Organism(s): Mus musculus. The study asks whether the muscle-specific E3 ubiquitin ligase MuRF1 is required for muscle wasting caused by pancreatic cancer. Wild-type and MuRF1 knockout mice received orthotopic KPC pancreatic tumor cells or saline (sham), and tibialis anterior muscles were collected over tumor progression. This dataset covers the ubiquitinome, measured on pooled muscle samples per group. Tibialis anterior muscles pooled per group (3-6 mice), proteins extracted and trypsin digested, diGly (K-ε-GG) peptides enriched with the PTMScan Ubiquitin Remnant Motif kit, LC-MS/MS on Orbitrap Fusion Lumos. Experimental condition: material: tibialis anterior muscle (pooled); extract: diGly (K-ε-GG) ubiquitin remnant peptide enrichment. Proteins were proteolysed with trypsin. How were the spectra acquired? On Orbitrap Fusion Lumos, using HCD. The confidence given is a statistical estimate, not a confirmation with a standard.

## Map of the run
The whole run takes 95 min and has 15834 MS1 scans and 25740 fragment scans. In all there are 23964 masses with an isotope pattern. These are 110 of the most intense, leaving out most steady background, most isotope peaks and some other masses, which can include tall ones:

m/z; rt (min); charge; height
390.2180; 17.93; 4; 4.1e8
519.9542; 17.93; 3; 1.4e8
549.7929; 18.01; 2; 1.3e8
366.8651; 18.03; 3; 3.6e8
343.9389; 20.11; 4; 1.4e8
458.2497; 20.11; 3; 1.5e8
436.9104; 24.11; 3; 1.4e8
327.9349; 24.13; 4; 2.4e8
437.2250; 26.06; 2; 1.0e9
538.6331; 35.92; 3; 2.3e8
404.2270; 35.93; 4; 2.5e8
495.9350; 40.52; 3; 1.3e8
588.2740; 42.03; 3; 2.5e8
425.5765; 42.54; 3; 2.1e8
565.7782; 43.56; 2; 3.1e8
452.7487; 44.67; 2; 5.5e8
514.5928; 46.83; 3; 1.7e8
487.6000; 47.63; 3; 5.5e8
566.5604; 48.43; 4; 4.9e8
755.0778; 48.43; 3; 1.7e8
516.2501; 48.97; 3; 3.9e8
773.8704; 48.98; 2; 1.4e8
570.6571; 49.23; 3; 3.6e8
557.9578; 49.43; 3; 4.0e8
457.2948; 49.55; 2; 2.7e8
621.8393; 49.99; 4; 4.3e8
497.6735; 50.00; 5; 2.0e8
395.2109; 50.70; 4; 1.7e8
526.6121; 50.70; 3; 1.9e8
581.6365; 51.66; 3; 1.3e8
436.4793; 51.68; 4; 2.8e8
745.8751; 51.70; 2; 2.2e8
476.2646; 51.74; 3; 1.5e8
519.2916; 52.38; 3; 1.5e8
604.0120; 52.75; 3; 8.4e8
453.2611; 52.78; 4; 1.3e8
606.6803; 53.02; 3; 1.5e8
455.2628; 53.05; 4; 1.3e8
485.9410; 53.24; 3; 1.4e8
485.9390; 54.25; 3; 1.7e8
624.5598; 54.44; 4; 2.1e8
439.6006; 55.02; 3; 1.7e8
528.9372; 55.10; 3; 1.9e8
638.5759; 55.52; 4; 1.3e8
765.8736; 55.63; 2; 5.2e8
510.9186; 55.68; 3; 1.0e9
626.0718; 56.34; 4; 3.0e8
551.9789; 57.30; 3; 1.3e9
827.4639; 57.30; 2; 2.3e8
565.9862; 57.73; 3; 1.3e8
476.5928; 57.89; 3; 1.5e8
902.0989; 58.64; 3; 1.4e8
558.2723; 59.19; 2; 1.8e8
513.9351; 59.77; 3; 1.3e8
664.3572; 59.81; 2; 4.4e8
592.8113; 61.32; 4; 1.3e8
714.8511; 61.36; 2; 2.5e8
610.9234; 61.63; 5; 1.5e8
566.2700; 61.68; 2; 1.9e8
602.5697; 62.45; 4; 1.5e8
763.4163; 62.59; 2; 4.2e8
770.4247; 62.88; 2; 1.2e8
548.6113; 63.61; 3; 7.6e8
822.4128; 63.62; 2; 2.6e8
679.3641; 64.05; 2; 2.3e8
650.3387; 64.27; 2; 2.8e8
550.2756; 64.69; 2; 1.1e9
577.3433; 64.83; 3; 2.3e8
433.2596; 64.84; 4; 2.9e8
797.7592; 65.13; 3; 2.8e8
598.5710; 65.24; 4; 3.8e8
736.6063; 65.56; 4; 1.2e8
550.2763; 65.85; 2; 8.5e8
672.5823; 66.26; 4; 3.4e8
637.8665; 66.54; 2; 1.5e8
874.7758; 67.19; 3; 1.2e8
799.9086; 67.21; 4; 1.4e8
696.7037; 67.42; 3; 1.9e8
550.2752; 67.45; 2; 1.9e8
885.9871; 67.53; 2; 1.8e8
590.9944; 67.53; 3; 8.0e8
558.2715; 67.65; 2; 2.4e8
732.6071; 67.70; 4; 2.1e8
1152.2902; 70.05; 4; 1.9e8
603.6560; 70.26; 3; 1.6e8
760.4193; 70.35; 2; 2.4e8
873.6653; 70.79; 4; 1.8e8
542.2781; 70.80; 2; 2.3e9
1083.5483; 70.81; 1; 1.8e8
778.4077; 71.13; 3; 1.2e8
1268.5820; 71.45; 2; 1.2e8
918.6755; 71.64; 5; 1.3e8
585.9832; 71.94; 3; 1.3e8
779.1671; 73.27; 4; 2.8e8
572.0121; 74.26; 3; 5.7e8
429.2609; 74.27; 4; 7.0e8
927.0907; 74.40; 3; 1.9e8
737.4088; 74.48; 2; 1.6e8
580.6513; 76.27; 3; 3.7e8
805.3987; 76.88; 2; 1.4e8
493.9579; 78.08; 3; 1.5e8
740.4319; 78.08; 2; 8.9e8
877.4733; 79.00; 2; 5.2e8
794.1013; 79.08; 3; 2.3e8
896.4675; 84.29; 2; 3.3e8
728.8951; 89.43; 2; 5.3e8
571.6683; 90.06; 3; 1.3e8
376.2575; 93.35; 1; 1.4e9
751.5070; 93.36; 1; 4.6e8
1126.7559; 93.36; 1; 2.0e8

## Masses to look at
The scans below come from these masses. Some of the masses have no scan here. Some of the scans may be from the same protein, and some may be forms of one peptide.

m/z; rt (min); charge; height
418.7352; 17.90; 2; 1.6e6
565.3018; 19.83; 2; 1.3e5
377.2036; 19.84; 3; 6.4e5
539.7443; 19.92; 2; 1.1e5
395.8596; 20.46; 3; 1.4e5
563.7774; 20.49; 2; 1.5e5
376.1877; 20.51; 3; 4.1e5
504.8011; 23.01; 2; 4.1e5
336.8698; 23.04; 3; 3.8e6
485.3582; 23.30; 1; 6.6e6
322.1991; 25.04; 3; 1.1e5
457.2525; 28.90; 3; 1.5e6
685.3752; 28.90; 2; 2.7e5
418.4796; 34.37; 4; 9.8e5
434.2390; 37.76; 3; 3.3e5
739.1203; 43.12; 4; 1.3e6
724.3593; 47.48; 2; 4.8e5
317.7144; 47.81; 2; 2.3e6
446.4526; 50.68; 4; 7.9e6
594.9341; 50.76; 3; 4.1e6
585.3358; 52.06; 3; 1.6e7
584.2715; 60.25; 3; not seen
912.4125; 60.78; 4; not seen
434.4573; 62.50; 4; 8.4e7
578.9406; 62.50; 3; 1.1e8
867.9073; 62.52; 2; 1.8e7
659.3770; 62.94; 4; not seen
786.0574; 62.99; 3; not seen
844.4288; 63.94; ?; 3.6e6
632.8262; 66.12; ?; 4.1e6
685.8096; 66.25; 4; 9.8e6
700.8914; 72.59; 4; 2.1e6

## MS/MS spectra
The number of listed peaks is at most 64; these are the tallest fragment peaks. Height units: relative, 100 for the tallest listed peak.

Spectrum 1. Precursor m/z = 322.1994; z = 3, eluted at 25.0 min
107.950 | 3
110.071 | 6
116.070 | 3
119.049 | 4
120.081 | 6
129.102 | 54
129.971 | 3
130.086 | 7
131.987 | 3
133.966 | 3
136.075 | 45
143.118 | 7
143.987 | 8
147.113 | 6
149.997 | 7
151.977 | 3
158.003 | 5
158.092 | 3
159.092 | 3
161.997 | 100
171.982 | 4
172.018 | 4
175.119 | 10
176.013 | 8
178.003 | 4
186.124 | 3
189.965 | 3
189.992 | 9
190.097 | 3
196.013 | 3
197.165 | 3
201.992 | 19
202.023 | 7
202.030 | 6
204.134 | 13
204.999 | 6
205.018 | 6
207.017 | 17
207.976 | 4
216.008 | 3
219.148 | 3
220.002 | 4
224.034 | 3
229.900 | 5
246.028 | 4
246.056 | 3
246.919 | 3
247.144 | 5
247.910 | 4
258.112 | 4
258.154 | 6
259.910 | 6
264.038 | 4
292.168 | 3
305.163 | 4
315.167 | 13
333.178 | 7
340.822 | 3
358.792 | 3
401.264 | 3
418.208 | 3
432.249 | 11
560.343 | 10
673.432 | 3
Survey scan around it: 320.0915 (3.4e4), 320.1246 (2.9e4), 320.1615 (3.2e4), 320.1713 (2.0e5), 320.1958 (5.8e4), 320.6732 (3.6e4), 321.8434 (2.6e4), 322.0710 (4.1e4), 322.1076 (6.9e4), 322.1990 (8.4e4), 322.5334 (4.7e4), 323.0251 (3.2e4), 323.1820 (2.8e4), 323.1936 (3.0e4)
Annotation: {"147.113": "y1+", "204.134": "y2+", "333.178": "y3+", "432.249": "y4+", "560.343": "y5+", "673.432": "y6+", "401.264": "y7++", "292.168": "b2+", "129.102": "y1-H2O+", "130.086": "y1-NH3+", "186.124": "y2-H2O+", "315.167": "y3-H2O+", "136.075": "imm. Y"}
Leading candidate: YKIKVEGK
Confidence in the match: very strong

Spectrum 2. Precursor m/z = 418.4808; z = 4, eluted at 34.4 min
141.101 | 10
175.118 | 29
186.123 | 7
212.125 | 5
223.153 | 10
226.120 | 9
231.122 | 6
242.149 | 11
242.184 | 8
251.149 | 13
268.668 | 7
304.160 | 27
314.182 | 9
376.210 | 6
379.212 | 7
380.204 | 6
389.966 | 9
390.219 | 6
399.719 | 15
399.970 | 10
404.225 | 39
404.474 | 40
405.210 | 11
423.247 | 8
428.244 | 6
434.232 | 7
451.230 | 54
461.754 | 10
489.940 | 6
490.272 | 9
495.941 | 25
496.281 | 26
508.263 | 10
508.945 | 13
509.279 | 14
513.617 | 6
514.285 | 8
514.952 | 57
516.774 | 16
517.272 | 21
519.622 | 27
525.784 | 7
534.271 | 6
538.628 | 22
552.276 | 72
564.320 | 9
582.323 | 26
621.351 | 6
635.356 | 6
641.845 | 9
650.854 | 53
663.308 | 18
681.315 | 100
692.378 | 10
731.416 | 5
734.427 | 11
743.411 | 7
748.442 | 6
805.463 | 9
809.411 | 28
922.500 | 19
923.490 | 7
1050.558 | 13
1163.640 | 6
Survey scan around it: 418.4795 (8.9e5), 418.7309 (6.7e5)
Annotation: {"175.118": "y1+", "304.160": "y2+", "451.230": "y3+", "226.120": "y3++", "552.276": "y4+", "681.315": "y5+", "809.411": "y6+", "405.210": "y6++", "922.500": "y7+", "461.754": "y7++", "1050.558": "y8+", "525.784": "y8++", "1163.640": "y9+", "582.323": "y9++", "650.854": "y10++", "434.232": "y10+++", "514.952": "y11+++", "508.263": "b4+", "621.351": "b5+", "534.271": "y4-H2O+", "663.308": "y5-H2O+", "516.774": "y8-H2O++", "517.272": "y8-NH3++", "641.845": "y10-H2O++", "223.153": "internal HL-CO", "242.149": "internal LQ", "242.184": "internal LK", "251.149": "internal HL", "379.212": "internal HLQ", "380.204": "internal K[GG]H"}
Leading candidate: AGK[GG]HLQLKETFER
Confidence in the match: very strong

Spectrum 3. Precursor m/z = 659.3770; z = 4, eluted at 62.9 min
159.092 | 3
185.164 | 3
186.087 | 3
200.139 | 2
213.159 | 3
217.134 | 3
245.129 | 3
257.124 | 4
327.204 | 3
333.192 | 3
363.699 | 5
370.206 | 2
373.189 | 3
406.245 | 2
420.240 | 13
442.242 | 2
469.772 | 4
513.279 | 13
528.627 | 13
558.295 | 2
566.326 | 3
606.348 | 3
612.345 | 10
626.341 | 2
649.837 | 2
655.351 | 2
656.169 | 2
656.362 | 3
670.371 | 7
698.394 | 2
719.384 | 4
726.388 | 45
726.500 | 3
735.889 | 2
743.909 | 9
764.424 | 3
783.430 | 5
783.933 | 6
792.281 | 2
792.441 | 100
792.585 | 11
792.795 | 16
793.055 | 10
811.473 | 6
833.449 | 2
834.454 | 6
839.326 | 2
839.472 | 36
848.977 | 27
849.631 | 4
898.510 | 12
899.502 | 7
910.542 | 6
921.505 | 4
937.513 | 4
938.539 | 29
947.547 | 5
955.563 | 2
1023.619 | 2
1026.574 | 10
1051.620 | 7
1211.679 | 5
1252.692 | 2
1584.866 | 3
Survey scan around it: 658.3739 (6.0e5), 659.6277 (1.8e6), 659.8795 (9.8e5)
Annotation: {"333.192": "y2+", "1026.574": "y8+", "1211.679": "y10+", "606.348": "y10++", "670.371": "y11++", "743.909": "y12++", "792.441": "y13++", "528.627": "y13+++", "848.977": "y14++", "566.326": "y14+++", "898.510": "y15++", "442.242": "b4+", "513.279": "b5+", "612.345": "b6+", "726.388": "b7+", "363.699": "b7++", "839.472": "b8+", "420.240": "b8++", "938.539": "b9+", "469.772": "b9++", "1051.620": "b10+", "783.430": "y13-H2O++", "783.933": "y13-NH3++", "921.505": "b9-NH3+", "698.394": "a7+", "811.473": "a8+", "910.542": "a9+", "185.164": "internal LV-CO", "186.087": "internal QG", "213.159": "internal LV", "217.134": "internal PF-CO", "245.129": "internal PF", "327.204": "internal VNL", "373.189": "internal PFQ", "655.351": "internal PFQGKP", "159.092": "imm. W"}
Leading candidate: RVGEAVNLVIPFQGKPRPELTWK
Confidence in the match: very strong

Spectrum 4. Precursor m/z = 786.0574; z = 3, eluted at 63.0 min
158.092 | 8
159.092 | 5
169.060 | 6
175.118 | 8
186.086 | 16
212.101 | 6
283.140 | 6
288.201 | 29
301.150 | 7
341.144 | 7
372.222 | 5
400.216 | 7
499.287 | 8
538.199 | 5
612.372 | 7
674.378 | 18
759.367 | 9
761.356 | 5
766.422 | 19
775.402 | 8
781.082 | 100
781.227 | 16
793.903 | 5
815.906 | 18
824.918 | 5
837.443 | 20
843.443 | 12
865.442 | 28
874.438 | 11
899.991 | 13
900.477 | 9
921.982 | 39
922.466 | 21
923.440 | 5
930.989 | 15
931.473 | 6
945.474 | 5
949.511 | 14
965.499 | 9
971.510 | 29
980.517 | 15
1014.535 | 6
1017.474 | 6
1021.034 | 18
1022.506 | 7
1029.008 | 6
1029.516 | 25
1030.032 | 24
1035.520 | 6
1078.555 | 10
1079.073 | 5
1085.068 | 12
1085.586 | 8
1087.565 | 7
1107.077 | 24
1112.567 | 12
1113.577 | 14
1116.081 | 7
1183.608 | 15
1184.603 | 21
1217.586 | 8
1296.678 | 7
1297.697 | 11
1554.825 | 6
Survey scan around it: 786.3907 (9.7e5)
Annotation: {"175.118": "y1+", "288.201": "y2+", "674.378": "y6+", "837.443": "y7+", "965.499": "y8+", "1112.567": "y9+", "1183.608": "y10+", "1296.678": "y11+", "1029.008": "y17++", "186.086": "b2+", "169.060": "b2-NH3+", "158.092": "a2+", "1113.577": "y9+ iso1", "1184.603": "y10+ iso1"}
Leading candidate: NANPNEYEKIAFQYGITDLR
Confidence in the match: very strong

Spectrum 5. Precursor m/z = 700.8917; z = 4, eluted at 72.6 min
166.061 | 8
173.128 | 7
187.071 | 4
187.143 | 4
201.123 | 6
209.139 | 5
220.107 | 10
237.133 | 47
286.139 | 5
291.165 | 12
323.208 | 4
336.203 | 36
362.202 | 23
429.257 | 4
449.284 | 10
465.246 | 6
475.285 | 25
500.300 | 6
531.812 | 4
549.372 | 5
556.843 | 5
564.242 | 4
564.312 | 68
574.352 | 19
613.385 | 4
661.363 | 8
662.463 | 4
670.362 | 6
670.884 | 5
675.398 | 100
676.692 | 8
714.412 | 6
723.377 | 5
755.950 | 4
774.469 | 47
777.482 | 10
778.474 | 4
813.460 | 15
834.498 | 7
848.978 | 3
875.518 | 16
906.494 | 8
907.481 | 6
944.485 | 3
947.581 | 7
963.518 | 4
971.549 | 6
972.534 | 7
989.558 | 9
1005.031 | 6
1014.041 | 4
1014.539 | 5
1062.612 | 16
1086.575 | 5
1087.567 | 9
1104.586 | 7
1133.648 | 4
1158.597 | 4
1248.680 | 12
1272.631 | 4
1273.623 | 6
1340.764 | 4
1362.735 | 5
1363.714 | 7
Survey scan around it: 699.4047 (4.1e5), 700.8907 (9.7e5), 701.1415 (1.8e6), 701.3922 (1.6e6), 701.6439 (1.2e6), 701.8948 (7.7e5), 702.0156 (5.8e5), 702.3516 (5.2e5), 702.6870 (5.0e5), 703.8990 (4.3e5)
Annotation: {"291.165": "y3+", "362.202": "y4+", "475.285": "y5+", "574.352": "y6+", "675.398": "y7+", "774.469": "y8+", "875.518": "y9+", "989.558": "y10+", "1104.586": "y11+", "237.133": "b2+", "336.203": "b3+", "449.284": "b4+", "564.312": "b5+", "661.363": "b6+", "500.300": "b9++", "556.843": "b10++", "613.385": "b11++", "755.950": "b14++", "813.460": "b15++", "848.978": "b16++", "906.494": "b17++", "963.518": "b18++", "1014.041": "b19++", "429.257": "y9-H2O++", "971.549": "y10-H2O+", "972.534": "y10-NH3+", "1086.575": "y11-H2O+", "1087.567": "y11-NH3+", "1158.597": "y12-NH3+", "1272.631": "y13-H2O+", "1273.623": "y13-NH3+", "1005.031": "b19-H2O++", "209.139": "a2+", "173.128": "internal TV-CO", "187.071": "internal DA", "201.123": "internal TV", "286.139": "internal LDG", "323.208": "internal PPK", "465.246": "internal HVID", "549.372": "internal PPKII", "1014.539": "b19++ iso1"}
Leading candidate: VHVIDPPKIILDGLDADNTVTVIAGSK
Confidence in the match: very strong

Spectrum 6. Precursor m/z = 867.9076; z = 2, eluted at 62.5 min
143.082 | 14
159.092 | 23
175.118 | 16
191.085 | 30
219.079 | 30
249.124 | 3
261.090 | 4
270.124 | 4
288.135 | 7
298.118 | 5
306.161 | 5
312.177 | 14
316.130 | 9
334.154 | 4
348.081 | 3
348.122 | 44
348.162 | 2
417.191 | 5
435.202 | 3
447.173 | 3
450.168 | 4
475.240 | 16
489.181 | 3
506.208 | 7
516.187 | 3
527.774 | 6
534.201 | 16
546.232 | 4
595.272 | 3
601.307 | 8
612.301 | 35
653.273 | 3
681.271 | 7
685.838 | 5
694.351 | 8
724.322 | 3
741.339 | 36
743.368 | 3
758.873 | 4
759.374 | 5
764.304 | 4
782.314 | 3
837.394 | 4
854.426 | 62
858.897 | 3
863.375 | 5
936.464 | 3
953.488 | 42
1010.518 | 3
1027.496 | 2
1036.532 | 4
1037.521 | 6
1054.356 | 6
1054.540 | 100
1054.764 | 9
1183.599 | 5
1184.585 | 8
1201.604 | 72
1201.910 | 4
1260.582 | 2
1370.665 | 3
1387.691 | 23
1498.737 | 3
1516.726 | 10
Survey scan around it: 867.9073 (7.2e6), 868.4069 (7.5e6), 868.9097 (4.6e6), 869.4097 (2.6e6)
Annotation: {"175.118": "y1+", "312.177": "y2+", "475.240": "y3+", "612.301": "y4+", "741.339": "y5+", "854.426": "y6+", "953.488": "y7+", "1054.540": "y8+", "527.774": "y8++", "1201.604": "y9+", "601.307": "y9++", "1387.691": "y10+", "694.351": "y10++", "1516.726": "y11+", "758.873": "y11++", "219.079": "b2+", "348.122": "b3+", "534.201": "b4+", "681.271": "b5+", "782.314": "b6+", "1260.582": "b10+", "595.272": "y4-NH3+", "724.322": "y5-NH3+", "837.394": "y6-NH3+", "936.464": "y7-NH3+", "1036.532": "y8-H2O+", "1037.521": "y8-NH3+", "1183.599": "y9-H2O+", "1184.585": "y9-NH3+", "1370.665": "y10-NH3+", "685.838": "y10-NH3++", "1498.737": "y11-H2O+", "516.187": "b4-H2O+", "764.304": "b6-H2O+", "863.375": "b7-H2O+", "191.085": "a2+", "506.208": "a4+", "653.273": "a5+", "858.897": "p-H2O++", "249.124": "internal FT", "261.090": "internal ME", "288.135": "internal EW-CO", "298.118": "internal EW-H2O", "306.161": "internal WF-CO", "316.130": "internal EW", "334.154": "internal WF", "417.191": "internal WFT-H2O", "435.202": "internal WFT", "159.092": "imm. W", "759.374": "y11++ iso1"}
Leading candidate: SMEWFTVIEHYHR
Confidence in the match: very strong

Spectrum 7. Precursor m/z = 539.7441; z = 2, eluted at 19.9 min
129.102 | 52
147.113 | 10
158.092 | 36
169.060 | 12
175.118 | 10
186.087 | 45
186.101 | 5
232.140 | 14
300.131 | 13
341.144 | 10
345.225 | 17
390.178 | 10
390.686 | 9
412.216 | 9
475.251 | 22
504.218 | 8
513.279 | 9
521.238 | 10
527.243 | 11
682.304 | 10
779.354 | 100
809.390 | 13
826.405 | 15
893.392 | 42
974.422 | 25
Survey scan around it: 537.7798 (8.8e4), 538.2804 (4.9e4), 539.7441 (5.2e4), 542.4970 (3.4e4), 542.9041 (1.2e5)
Annotation: {"147.113": "y1+", "682.304": "y5+", "779.354": "y6+", "390.178": "y6++", "893.392": "y7+", "186.087": "b2+", "300.131": "b3+", "129.102": "y1-H2O+", "169.060": "b2-NH3+", "158.092": "a2+", "341.144": "internal PNE"}
Leading candidate: NANPNEYEK
Confidence in the match: very strong

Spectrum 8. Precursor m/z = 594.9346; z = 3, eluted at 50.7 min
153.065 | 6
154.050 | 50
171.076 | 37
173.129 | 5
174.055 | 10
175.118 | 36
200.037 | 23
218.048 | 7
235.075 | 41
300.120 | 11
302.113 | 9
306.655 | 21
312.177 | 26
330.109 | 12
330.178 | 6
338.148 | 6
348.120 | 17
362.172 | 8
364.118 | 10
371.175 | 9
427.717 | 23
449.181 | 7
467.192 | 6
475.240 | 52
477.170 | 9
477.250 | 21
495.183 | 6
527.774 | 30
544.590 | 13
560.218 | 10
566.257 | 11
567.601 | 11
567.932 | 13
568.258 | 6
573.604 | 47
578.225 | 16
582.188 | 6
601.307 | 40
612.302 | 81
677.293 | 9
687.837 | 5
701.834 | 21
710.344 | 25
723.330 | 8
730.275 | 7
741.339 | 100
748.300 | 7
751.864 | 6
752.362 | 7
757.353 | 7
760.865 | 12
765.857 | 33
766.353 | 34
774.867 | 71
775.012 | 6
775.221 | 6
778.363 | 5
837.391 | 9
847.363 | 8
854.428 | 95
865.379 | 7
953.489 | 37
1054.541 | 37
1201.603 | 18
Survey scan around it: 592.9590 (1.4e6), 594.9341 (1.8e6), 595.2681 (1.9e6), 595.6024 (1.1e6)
Relative to scan 6, this peptide measures about 47.98 Da heavier. The peaks in common include that scan's y4+, y5+, y6+, y7+, y8+, y8++, y9+ and y9++. Shifted by that mass: scan 6's b4+ to 582.188.
Annotation: {"175.118": "y1+", "312.177": "y2+", "475.240": "y3+", "612.302": "y4+", "306.655": "y4++", "741.339": "y5+", "371.175": "y5++", "854.428": "y6+", "427.717": "y6++", "953.489": "y7+", "477.250": "y7++", "1054.541": "y8+", "527.774": "y8++", "1201.603": "y9+", "601.307": "y9++", "710.344": "y10++", "774.867": "y11++", "235.075": "b2+", "364.118": "b3+", "582.188": "b4+", "723.330": "y5-H2O+", "362.172": "y5-H2O++", "837.391": "y6-NH3+", "701.834": "y10-NH3++", "765.857": "y11-H2O++", "766.353": "y11-NH3++", "171.076": "b2-CH4SO+", "300.120": "b3-CH4SO+", "573.604": "p-CH4SO+++", "330.109": "internal EW[Dioxidation]-H2O", "348.120": "internal EW[Dioxidation]", "449.181": "internal W[Dioxidation]FT-H2O", "467.192": "internal W[Dioxidation]FT", "566.257": "internal W[Dioxidation]FTV"}
Leading candidate: SM[Oxidation]EW[Dioxidation]FTVIEHYHR
Confidence in the match: strong

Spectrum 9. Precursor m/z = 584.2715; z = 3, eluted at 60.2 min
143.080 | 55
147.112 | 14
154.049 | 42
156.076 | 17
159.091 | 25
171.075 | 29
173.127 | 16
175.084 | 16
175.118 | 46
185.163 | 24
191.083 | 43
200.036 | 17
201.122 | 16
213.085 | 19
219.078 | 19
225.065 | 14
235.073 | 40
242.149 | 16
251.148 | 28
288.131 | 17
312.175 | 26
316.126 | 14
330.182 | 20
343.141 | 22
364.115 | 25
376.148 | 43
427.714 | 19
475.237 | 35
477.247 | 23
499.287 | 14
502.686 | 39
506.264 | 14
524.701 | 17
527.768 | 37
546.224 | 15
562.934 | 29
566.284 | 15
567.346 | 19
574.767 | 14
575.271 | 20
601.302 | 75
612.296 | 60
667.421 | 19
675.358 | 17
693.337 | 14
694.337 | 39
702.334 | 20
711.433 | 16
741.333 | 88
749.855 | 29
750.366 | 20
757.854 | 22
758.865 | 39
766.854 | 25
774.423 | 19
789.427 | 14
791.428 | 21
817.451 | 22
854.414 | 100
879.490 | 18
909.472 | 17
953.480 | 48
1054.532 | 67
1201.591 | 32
Against scan 6, the neutral mass is about 15.99 Da heavier. The peaks in common include that scan's y6+, y7+, y8+, y8++, y9+, y9++, y10++ and y11++. Moved by the same mass: scan 6's b2+ to 235.073, b3+ to 364.115.
Annotation: {"175.118": "y1+", "312.175": "y2+", "475.237": "y3+", "612.296": "y4+", "741.333": "y5+", "854.414": "y6+", "427.714": "y6++", "953.480": "y7+", "477.247": "y7++", "1054.532": "y8+", "527.768": "y8++", "1201.591": "y9+", "601.302": "y9++", "694.337": "y10++", "758.865": "y11++", "235.073": "b2+", "364.115": "b3+", "749.855": "y11-H2O++", "171.075": "b2-CH4SO+", "562.934": "p-CH4SO+++", "173.127": "internal TV-CO", "201.122": "internal TV", "288.131": "internal EW-CO", "316.126": "internal EW", "159.091": "imm. W"}
Leading candidate: SM[Oxidation]EWFTVIEHYHR
Confidence in the match: very strong

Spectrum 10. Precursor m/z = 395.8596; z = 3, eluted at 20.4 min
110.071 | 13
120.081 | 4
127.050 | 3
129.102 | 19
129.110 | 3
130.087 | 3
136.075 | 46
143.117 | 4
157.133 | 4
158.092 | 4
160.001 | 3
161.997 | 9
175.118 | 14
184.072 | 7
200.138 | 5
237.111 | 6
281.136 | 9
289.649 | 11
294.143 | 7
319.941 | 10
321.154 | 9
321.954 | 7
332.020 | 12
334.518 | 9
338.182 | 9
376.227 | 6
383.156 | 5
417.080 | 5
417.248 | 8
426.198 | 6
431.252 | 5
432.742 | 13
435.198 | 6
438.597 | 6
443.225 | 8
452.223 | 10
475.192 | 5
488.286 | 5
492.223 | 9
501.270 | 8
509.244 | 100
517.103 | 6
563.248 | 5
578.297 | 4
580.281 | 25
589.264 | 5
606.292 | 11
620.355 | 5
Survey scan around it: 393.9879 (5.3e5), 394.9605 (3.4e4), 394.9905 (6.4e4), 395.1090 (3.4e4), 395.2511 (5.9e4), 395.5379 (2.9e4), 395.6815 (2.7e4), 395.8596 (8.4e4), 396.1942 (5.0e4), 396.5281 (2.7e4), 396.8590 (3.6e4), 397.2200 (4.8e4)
Annotation: {"175.118": "y1+", "338.182": "y2+", "452.223": "y3+", "509.244": "y4+", "580.281": "y5+", "200.138": "b2+", "443.225": "b4+", "158.092": "y1-NH3+", "321.154": "y2-NH3+", "435.198": "y3-NH3+", "492.223": "y4-NH3+", "426.198": "b4-NH3+", "589.264": "b5-NH3+", "136.075": "imm. Y"}
Leading candidate: AKENYAGNYR
Confidence in the match: very strong

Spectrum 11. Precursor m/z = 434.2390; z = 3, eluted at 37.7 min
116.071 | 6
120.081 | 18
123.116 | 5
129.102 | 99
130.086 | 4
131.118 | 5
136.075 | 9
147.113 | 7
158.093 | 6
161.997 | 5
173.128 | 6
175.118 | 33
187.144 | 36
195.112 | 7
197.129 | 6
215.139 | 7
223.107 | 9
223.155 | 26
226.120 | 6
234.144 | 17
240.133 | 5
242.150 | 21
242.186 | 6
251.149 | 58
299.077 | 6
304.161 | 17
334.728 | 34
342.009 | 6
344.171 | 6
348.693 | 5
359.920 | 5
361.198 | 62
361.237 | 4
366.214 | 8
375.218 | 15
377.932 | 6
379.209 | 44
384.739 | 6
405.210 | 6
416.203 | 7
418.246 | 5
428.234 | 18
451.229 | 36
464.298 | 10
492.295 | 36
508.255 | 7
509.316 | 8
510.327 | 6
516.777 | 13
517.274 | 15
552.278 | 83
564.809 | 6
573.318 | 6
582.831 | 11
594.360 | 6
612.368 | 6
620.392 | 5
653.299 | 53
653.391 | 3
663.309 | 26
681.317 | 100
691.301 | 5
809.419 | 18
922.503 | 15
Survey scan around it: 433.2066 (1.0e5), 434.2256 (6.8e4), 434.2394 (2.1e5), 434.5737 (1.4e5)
Relative to scan 2, this peptide measures about 370.20 Da lighter. The peaks in common include scan 2's y2+, y3+, y3++, y4+, y5+, y6+, y6++ and y7+. Moved by the same mass: that scan's b5+ to 251.149 (b2+ here).
Annotation: {"175.118": "y1+", "304.161": "y2+", "451.229": "y3+", "226.120": "y3++", "552.278": "y4+", "681.317": "y5+", "809.419": "y6+", "405.210": "y6++", "922.503": "y7+", "251.149": "b2+", "379.209": "b3+", "492.295": "b4+", "620.392": "b5+", "375.218": "b6++", "158.093": "y1-NH3+", "663.309": "y5-H2O+", "516.777": "y8-H2O++", "517.274": "y8-NH3++", "573.318": "y9-H2O++", "361.198": "b3-H2O+", "366.214": "b6-H2O++", "223.155": "a2+", "464.298": "a4+", "428.234": "p-H2O+++", "242.150": "internal LQ", "242.186": "internal LK", "120.081": "imm. F"}
Leading candidate: HLQLKETFER
Confidence in the match: very strong

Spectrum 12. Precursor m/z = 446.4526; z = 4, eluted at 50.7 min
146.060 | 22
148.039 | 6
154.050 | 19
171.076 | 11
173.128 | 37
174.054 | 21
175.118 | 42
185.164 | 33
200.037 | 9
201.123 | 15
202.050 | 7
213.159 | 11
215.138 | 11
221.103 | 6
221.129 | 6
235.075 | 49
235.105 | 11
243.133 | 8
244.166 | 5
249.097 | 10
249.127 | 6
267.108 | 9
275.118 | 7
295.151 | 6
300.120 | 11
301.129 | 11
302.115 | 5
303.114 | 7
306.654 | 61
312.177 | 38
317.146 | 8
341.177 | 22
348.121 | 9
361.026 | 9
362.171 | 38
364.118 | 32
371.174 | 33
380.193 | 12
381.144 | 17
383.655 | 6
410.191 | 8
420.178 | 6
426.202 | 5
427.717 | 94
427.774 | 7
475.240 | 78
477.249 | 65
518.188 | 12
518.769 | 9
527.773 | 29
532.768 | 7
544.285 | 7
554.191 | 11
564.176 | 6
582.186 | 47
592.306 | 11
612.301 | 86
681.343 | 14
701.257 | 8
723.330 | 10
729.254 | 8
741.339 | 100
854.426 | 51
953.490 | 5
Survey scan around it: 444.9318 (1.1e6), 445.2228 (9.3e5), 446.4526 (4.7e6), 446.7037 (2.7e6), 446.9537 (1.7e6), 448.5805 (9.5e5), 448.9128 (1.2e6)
The same neutral mass as scan 8, in a different charge state and at about the same time. Shared peaks include scan 8's y4++, y5+, y5++, y6+, y6++, y7+, y7++ and y8++.
Annotation: {"175.118": "y1+", "312.177": "y2+", "475.240": "y3+", "612.301": "y4+", "306.654": "y4++", "741.339": "y5+", "371.174": "y5++", "854.426": "y6+", "427.717": "y6++", "953.490": "y7+", "477.249": "y7++", "527.773": "y8++", "235.075": "b2+", "364.118": "b3+", "582.186": "b4+", "729.254": "b5+", "295.151": "y2-NH3+", "723.330": "y5-H2O+", "362.171": "y5-H2O++", "518.769": "y8-H2O++", "592.306": "y9-H2O++", "171.076": "b2-CH4SO+", "300.120": "b3-CH4SO+", "518.188": "b4-CH4SO+", "564.176": "b4-H2O+", "554.191": "a4+", "701.257": "a5+", "173.128": "internal TV-CO", "185.164": "internal VI-CO", "201.123": "internal TV", "213.159": "internal VI", "215.138": "internal IE-CO", "243.133": "internal IE", "249.097": "internal EH-H2O", "267.108": "internal EH", "301.129": "internal HY", "348.121": "internal EW[Dioxidation]", "380.193": "internal IEH"}
Leading candidate: SM[Oxidation]EW[Dioxidation]FTVIEHYHR
Confidence in the match: strong

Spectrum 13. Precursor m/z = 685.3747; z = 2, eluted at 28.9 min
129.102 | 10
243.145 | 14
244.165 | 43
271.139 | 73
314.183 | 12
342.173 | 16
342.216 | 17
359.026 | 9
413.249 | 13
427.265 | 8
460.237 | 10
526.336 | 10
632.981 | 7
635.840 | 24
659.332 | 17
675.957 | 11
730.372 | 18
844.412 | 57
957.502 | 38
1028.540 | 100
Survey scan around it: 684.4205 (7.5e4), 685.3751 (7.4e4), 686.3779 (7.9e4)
Annotation: {"244.165": "y2+", "460.237": "y4+", "659.332": "y7+", "730.372": "y8+", "844.412": "y9+", "957.502": "y10+", "1028.540": "y11+", "635.840": "y12++", "342.216": "b2+", "413.249": "b3+", "526.336": "b4+", "129.102": "y1-H2O+", "271.139": "internal AAGA", "314.183": "internal K[GG]A", "427.265": "internal K[GG]AI"}
Leading candidate: VK[GG]AINAAGASEPK
Confidence in the match: very strong

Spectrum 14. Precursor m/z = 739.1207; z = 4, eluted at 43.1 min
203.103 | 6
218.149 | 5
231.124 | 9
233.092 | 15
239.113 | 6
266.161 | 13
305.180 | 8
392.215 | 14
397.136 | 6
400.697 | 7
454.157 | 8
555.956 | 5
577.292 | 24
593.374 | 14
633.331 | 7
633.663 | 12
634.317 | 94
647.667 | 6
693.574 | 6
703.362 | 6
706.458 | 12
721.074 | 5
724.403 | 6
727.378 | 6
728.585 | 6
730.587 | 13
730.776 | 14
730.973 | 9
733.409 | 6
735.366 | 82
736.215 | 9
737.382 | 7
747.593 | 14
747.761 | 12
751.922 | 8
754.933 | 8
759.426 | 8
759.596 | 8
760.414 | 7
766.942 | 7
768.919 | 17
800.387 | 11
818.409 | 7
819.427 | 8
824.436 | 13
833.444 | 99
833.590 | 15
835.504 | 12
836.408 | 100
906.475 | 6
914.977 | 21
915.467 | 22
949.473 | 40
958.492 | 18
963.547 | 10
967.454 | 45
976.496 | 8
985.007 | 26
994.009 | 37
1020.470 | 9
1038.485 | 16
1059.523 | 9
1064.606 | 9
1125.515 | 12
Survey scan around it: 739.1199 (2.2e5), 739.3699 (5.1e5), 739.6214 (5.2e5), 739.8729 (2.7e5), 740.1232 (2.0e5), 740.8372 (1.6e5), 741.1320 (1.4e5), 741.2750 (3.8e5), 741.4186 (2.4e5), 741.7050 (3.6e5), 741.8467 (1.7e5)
Annotation: {"218.149": "y2+", "305.180": "y3+", "392.215": "y4+", "577.292": "y6+", "634.317": "y7+", "735.366": "y8+", "836.408": "y9+", "967.454": "y10+", "1038.485": "y11+", "1125.515": "y12+", "266.161": "b2+", "593.374": "b5+", "706.458": "b6+", "835.504": "b7+", "963.547": "b9+", "1064.606": "b10+", "733.409": "b14++", "768.919": "b15++", "833.444": "b16++", "555.956": "b16+++", "914.977": "b17++", "958.492": "b18++", "994.009": "b19++", "1059.523": "b20++", "818.409": "y9-H2O+", "1020.470": "y11-H2O+", "724.403": "b14-H2O++", "760.414": "b15-NH3++", "824.436": "b16-H2O++", "906.475": "b17-NH3++", "949.473": "b18-H2O++", "985.007": "b19-H2O++", "203.103": "internal TT", "239.113": "internal HT"}
Leading candidate: KHTLIIEGATKADSAEYSAMTTGGQSSAK
Confidence in the match: very strong

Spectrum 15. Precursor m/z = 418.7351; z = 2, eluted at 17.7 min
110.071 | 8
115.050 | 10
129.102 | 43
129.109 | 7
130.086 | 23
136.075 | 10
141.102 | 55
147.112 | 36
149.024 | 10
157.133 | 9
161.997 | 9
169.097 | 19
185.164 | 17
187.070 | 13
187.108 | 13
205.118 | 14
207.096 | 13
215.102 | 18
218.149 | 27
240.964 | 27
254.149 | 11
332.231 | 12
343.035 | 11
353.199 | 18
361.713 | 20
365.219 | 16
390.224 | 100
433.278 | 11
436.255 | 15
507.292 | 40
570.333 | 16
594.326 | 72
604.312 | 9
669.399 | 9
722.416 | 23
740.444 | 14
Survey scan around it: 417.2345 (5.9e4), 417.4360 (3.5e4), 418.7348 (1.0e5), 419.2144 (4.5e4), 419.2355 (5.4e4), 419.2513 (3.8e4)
Annotation: {"147.112": "y1+", "218.149": "y2+", "365.219": "y3+", "436.255": "y4+", "507.292": "y5+", "254.149": "y5++", "594.326": "y6+", "129.102": "y1-H2O+", "130.086": "y1-NH3+"}
Leading candidate: K[GG]SAAFAK
Confidence in the match: very strong

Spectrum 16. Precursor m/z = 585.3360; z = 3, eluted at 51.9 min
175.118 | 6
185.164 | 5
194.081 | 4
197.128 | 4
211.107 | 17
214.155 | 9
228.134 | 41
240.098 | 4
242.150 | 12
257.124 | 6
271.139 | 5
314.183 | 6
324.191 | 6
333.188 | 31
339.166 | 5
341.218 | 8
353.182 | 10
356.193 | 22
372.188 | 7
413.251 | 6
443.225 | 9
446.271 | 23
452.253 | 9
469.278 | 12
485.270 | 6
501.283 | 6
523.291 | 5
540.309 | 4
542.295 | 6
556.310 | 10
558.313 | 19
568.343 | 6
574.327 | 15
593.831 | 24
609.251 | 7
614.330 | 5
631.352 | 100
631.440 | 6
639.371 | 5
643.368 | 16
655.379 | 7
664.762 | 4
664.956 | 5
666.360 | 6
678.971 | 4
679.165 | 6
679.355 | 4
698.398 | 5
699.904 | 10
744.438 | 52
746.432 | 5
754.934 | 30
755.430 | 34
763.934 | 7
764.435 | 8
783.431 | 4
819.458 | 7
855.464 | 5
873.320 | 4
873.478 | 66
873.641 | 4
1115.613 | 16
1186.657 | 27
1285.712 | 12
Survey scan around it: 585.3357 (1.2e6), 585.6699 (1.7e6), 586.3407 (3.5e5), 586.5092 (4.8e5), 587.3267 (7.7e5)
Annotation: {"175.118": "y1+", "333.188": "y3+", "446.271": "y4+", "574.327": "y5+", "631.352": "y6+", "744.438": "y7+", "873.478": "y8+", "1115.613": "y9+", "558.313": "y9++", "1186.657": "y10+", "593.831": "y10++", "1285.712": "y11+", "643.368": "y11++", "699.904": "y12++", "763.934": "y13++", "228.134": "b2+", "356.193": "b3+", "469.278": "b4+", "568.343": "b5+", "639.371": "b6+", "556.310": "y5-H2O+", "614.330": "y6-NH3+", "855.464": "y8-H2O+", "754.934": "y13-H2O++", "755.430": "y13-NH3++", "819.458": "y14-NH3++", "211.107": "b2-NH3+", "339.166": "b3-NH3+", "452.253": "b4-NH3+", "214.155": "internal QL-CO", "242.150": "internal QL", "257.124": "internal QQ", "314.183": "internal AK[GG]", "341.218": "internal QLV", "372.188": "internal K[GG]E", "413.251": "internal VAK[GG]", "443.225": "internal AK[GG]E", "485.270": "internal K[GG]EL", "542.295": "internal VAK[GG]E", "764.435": "y13++ iso1"}
Leading candidate: VQQLVAK[GG]ELGQIGTR
Confidence in the match: very strong

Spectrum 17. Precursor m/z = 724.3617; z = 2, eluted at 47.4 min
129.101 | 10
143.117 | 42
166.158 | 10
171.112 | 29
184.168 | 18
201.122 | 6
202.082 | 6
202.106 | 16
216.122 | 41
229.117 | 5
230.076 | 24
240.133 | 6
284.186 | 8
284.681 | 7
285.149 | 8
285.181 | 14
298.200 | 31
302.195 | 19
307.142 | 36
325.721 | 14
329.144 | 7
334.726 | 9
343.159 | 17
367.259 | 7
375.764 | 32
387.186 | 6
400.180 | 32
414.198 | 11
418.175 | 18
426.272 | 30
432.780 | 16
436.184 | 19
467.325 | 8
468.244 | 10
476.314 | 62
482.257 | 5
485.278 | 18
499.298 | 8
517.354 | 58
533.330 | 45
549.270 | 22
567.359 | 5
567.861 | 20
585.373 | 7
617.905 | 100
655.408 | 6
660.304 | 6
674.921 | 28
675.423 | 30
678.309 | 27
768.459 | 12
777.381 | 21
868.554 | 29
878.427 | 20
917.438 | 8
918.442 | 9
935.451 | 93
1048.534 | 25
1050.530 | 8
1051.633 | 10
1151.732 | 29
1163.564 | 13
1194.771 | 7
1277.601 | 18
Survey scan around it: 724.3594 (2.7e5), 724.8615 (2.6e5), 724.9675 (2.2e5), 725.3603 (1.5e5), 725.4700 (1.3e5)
Annotation: {"307.142": "y2+", "436.184": "y3+", "549.270": "y4+", "678.309": "y5+", "777.381": "y6+", "878.427": "y7+", "935.451": "y8+", "1048.534": "y9+", "1163.564": "y10+", "1277.601": "y11+", "171.112": "b2+", "400.180": "b4+", "129.101": "y1-H2O+", "418.175": "y3-H2O+", "660.304": "y5-H2O+", "917.438": "y8-H2O+", "143.117": "a2+", "329.144": "internal VND", "343.159": "internal NDL", "387.186": "internal DLGT"}
Leading candidate: AVNDLGTVEIEC[Carbamidomethyl]K
Confidence in the match: very strong

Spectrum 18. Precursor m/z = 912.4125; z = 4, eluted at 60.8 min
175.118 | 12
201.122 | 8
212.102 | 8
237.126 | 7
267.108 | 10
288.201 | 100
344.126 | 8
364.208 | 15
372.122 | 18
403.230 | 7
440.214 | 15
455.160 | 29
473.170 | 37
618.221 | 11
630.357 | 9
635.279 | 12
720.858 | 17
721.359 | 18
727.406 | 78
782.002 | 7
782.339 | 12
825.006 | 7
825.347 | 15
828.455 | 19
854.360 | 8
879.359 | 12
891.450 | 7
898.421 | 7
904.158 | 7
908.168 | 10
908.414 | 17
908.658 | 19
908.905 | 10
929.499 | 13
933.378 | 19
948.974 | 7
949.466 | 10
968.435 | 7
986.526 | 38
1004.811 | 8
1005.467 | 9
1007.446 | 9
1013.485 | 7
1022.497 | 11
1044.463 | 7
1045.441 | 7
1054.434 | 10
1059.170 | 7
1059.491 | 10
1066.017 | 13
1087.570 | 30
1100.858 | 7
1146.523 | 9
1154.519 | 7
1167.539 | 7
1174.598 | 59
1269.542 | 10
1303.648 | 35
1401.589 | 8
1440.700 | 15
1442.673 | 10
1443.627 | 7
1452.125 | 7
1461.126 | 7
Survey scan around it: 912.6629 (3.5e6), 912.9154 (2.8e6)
Annotation: {"175.118": "y1+", "288.201": "y2+", "403.230": "y3+", "630.357": "y5+", "727.406": "y6+", "364.208": "y6++", "828.455": "y7+", "929.499": "y8+", "986.526": "y9+", "1087.570": "y10+", "1174.598": "y11+", "1303.648": "y12+", "1440.700": "y13+", "720.858": "y13++", "891.450": "y16++", "948.974": "y17++", "1022.497": "y18++", "1066.017": "y19++", "372.122": "b3+", "473.170": "b4+", "879.359": "b7+", "1007.446": "b8+", "1154.519": "b9+", "1269.542": "b10+", "635.279": "b10++", "933.378": "b15++", "1054.434": "b17++", "782.002": "b19+++", "825.006": "b20+++", "1044.463": "b27+++", "1013.485": "y18-H2O++", "455.160": "b4-H2O+", "618.221": "b5-H2O+", "1045.441": "b17-H2O++", "1401.589": "b24-NH3++", "1452.125": "b25-NH3++", "344.126": "a3+", "908.168": "p-NH3++++", "201.122": "internal VT", "212.102": "internal PN", "267.108": "internal HE", "440.214": "internal PNID", "721.359": "y13++ iso1", "782.339": "b19+++ iso1", "825.347": "b20+++ iso1", "908.414": "p-NH3++++ iso1", "908.658": "p-NH3++++ iso2", "908.905": "p-NH3++++ iso3"}
Leading candidate: C[Pyro-carbamidomethyl]EVTYKDKFDSC[Carbamidomethyl]SFDLEVHESTGTTPNIDIR
Confidence in the match: moderate

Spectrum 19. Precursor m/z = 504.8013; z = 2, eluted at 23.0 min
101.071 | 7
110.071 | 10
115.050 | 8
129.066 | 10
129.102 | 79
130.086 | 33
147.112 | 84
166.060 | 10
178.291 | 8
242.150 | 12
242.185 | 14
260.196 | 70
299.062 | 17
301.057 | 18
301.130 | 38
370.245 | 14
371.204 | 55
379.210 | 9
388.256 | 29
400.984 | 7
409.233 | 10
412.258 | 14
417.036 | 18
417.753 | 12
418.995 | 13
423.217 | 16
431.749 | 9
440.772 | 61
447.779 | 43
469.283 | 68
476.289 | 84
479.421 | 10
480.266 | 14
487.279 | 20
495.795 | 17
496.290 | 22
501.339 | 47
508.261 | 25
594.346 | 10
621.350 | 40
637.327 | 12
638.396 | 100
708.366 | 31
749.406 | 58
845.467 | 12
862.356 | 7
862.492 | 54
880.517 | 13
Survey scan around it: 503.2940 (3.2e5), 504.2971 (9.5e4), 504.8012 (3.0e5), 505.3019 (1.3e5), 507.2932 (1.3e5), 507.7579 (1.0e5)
Compared with scan 2, the neutral mass is about 662.31 Da lighter. The peaks in common include scan 2's b4+ and b5+. Moved by the same mass: that scan's y7+ to 260.196 (y2+ here), y8+ to 388.256 (y3+ here), y9+ to 501.339 (y4+ here).
Annotation: {"147.112": "y1+", "260.196": "y2+", "388.256": "y3+", "501.339": "y4+", "638.396": "y5+", "440.772": "y6++", "469.283": "y7++", "129.066": "b2+", "371.204": "b3+", "508.261": "b4+", "621.350": "b5+", "749.406": "b6+", "862.492": "b7+", "431.749": "b7++", "129.102": "y1-H2O+", "130.086": "y1-NH3+", "242.185": "y2-H2O+", "370.245": "y3-H2O+", "845.467": "b7-NH3+", "101.071": "a2+", "480.266": "a4+", "495.795": "p-H2O++", "496.290": "p-NH3++", "242.150": "internal LQ", "379.210": "internal HLQ", "110.071": "imm. H"}
Leading candidate: AGK[GG]HLQLK
Confidence in the match: very strong

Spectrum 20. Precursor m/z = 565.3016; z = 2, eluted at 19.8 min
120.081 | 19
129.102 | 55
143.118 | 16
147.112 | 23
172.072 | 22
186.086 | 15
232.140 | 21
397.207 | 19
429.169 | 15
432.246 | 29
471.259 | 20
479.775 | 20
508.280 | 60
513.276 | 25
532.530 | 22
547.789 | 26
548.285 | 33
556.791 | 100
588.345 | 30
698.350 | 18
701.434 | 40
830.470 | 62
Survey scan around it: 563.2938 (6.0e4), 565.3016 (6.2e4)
Annotation: {"147.112": "y1+", "432.246": "y4+", "588.345": "y5+", "701.434": "y6+", "830.470": "y7+", "479.775": "y8++", "508.280": "y9++", "172.072": "b2+", "429.169": "b4+", "698.350": "b6+", "129.102": "y1-H2O+", "471.259": "y8-NH3++", "556.791": "p-NH3++", "186.086": "internal GQ"}
Leading candidate: NGQEIRPSTK
Confidence in the match: very strong

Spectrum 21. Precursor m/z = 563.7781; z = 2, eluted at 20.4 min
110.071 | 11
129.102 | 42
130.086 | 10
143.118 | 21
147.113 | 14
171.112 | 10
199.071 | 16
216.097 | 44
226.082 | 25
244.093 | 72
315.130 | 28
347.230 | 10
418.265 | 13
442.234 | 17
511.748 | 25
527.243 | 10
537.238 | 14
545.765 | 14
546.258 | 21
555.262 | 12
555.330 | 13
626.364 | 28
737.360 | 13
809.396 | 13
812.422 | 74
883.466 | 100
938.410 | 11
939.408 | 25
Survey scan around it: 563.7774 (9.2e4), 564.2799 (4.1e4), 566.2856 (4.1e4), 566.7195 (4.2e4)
Annotation: {"147.113": "y1+", "347.230": "y3+", "418.265": "y4+", "555.330": "y5+", "626.364": "y6+", "812.422": "y8+", "883.466": "y9+", "442.234": "y9++", "244.093": "b2+", "315.130": "b3+", "129.102": "y1-H2O+", "130.086": "y1-NH3+", "226.082": "b2-H2O+", "216.097": "a2+", "555.262": "p-NH3++", "110.071": "imm. H"}
Leading candidate: NEAGEAHASIK
Confidence in the match: very strong

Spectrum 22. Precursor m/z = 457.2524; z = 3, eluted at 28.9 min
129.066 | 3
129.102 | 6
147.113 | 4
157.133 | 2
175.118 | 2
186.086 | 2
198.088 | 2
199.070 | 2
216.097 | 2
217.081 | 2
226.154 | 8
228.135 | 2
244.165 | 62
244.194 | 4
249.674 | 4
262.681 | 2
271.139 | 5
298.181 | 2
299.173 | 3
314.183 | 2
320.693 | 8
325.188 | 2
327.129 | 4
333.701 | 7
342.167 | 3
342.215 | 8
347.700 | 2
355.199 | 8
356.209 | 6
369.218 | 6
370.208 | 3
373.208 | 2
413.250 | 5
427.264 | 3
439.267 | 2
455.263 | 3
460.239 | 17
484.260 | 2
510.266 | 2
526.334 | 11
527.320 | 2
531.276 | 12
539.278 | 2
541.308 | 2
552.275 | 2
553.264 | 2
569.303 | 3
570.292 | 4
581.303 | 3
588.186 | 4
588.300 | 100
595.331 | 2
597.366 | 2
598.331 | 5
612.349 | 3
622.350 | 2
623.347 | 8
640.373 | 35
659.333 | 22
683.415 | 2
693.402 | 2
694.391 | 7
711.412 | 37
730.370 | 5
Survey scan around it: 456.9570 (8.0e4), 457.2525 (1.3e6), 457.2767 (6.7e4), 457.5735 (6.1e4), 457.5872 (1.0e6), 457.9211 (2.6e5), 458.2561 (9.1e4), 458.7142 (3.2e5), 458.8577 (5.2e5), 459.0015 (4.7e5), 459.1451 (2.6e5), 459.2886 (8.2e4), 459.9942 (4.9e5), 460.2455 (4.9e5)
Same neutral mass as scan 13, in a different charge state and at about the same time. Recurring here: scan 13's b2+, b3+, b4+, y2+, y4+, y7+ and y8+.
Annotation: {"147.113": "y1+", "244.165": "y2+", "373.208": "y3+", "460.239": "y4+", "531.276": "y5+", "588.300": "y6+", "659.333": "y7+", "730.370": "y8+", "342.215": "b2+", "413.250": "b3+", "526.334": "b4+", "640.373": "b5+", "320.693": "b5++", "711.412": "b6+", "356.209": "b6++", "129.102": "y1-H2O+", "226.154": "y2-H2O+", "355.199": "y3-H2O+", "570.292": "y6-H2O+", "325.188": "b2-NH3+", "623.347": "b5-NH3+", "693.402": "b6-H2O+", "694.391": "b6-NH3+", "347.700": "b6-NH3++", "683.415": "a6+", "129.066": "internal AG", "186.086": "internal NA", "198.088": "internal GAS-H2O", "199.070": "internal SE-H2O", "216.097": "internal GAS", "217.081": "internal SE", "228.135": "internal IN", "271.139": "internal AAGA", "299.173": "internal AIN", "314.183": "internal K[GG]A", "370.208": "internal AINA", "427.264": "internal K[GG]AI", "541.308": "internal K[GG]AIN"}
Leading candidate: VK[GG]AINAAGASEPK
Confidence in the match: very strong

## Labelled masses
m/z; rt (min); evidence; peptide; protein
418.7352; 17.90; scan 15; K[GG]SAAFAK; Mybpc1
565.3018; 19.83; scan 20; NGQEIRPSTK; Mybpc1
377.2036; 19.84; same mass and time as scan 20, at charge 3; NGQEIRPSTK; Mybpc1
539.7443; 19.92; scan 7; NANPNEYEK; Mybpc1
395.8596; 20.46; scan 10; AKENYAGNYR; Mybpc1
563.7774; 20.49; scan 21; NEAGEAHASIK; Mybpc1
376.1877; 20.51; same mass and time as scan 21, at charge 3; NEAGEAHASIK; Mybpc1
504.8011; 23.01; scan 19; AGK[GG]HLQLK; Mybpc1
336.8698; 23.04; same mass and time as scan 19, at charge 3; AGK[GG]HLQLK; Mybpc1
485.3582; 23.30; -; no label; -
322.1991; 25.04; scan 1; YKIKVEGK; Mybpc1
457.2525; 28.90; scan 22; VK[GG]AINAAGASEPK; Mybpc1
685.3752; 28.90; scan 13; VK[GG]AINAAGASEPK; Mybpc1
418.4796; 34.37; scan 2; AGK[GG]HLQLKETFER; Mybpc1
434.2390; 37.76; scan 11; HLQLKETFER; Mybpc1
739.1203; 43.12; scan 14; KHTLIIEGATKADSAEYSAMTTGGQSSAK; Mybpc1
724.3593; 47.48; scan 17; AVNDLGTVEIEC[Carbamidomethyl]K; Mybpc1
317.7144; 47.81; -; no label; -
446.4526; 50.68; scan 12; SM[Oxidation]EW[Dioxidation]FTVIEHYHR; Mybpc1
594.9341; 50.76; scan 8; SM[Oxidation]EW[Dioxidation]FTVIEHYHR; Mybpc1
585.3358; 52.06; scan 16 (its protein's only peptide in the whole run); VQQLVAK[GG]ELGQIGTR; Aup1 (rests on one peptide)
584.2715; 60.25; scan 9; SM[Oxidation]EWFTVIEHYHR; Mybpc1
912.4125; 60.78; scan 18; C[Pyro-carbamidomethyl]EVTYKDKFDSC[Carbamidomethyl]SFDLEVHESTGTTPNIDIR (uncertain); Mybpc1, if the peptide is right
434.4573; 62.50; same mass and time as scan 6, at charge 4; SMEWFTVIEHYHR; Mybpc1
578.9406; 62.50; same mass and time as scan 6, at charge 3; SMEWFTVIEHYHR; Mybpc1
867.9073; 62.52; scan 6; SMEWFTVIEHYHR; Mybpc1
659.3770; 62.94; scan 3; RVGEAVNLVIPFQGKPRPELTWK; Mybpc1
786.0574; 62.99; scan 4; NANPNEYEKIAFQYGITDLR; Mybpc1
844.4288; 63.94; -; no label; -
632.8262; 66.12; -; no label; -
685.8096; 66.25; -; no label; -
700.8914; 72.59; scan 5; VHVIDPPKIILDGLDADNTVTVIAGSK; Mybpc1

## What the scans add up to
- Scans 1, 2, 3, 4, 5, 6, 7, 8, 9, 10, 11, 12, 13, 14, 15, 17, 19, 20, 21 and 22: 16 peptides of Myosin-binding protein C, slow-type (Mybpc1, A0A571BEN1). These scans cover residues 93-105, 119-128, 203-222, 237-243, 275-284, 376-412, 503-529, 590-600, 779-791, 821-843, 944-956 and 1090-1102 of its 1139 residues. Scan 18 may belong here too.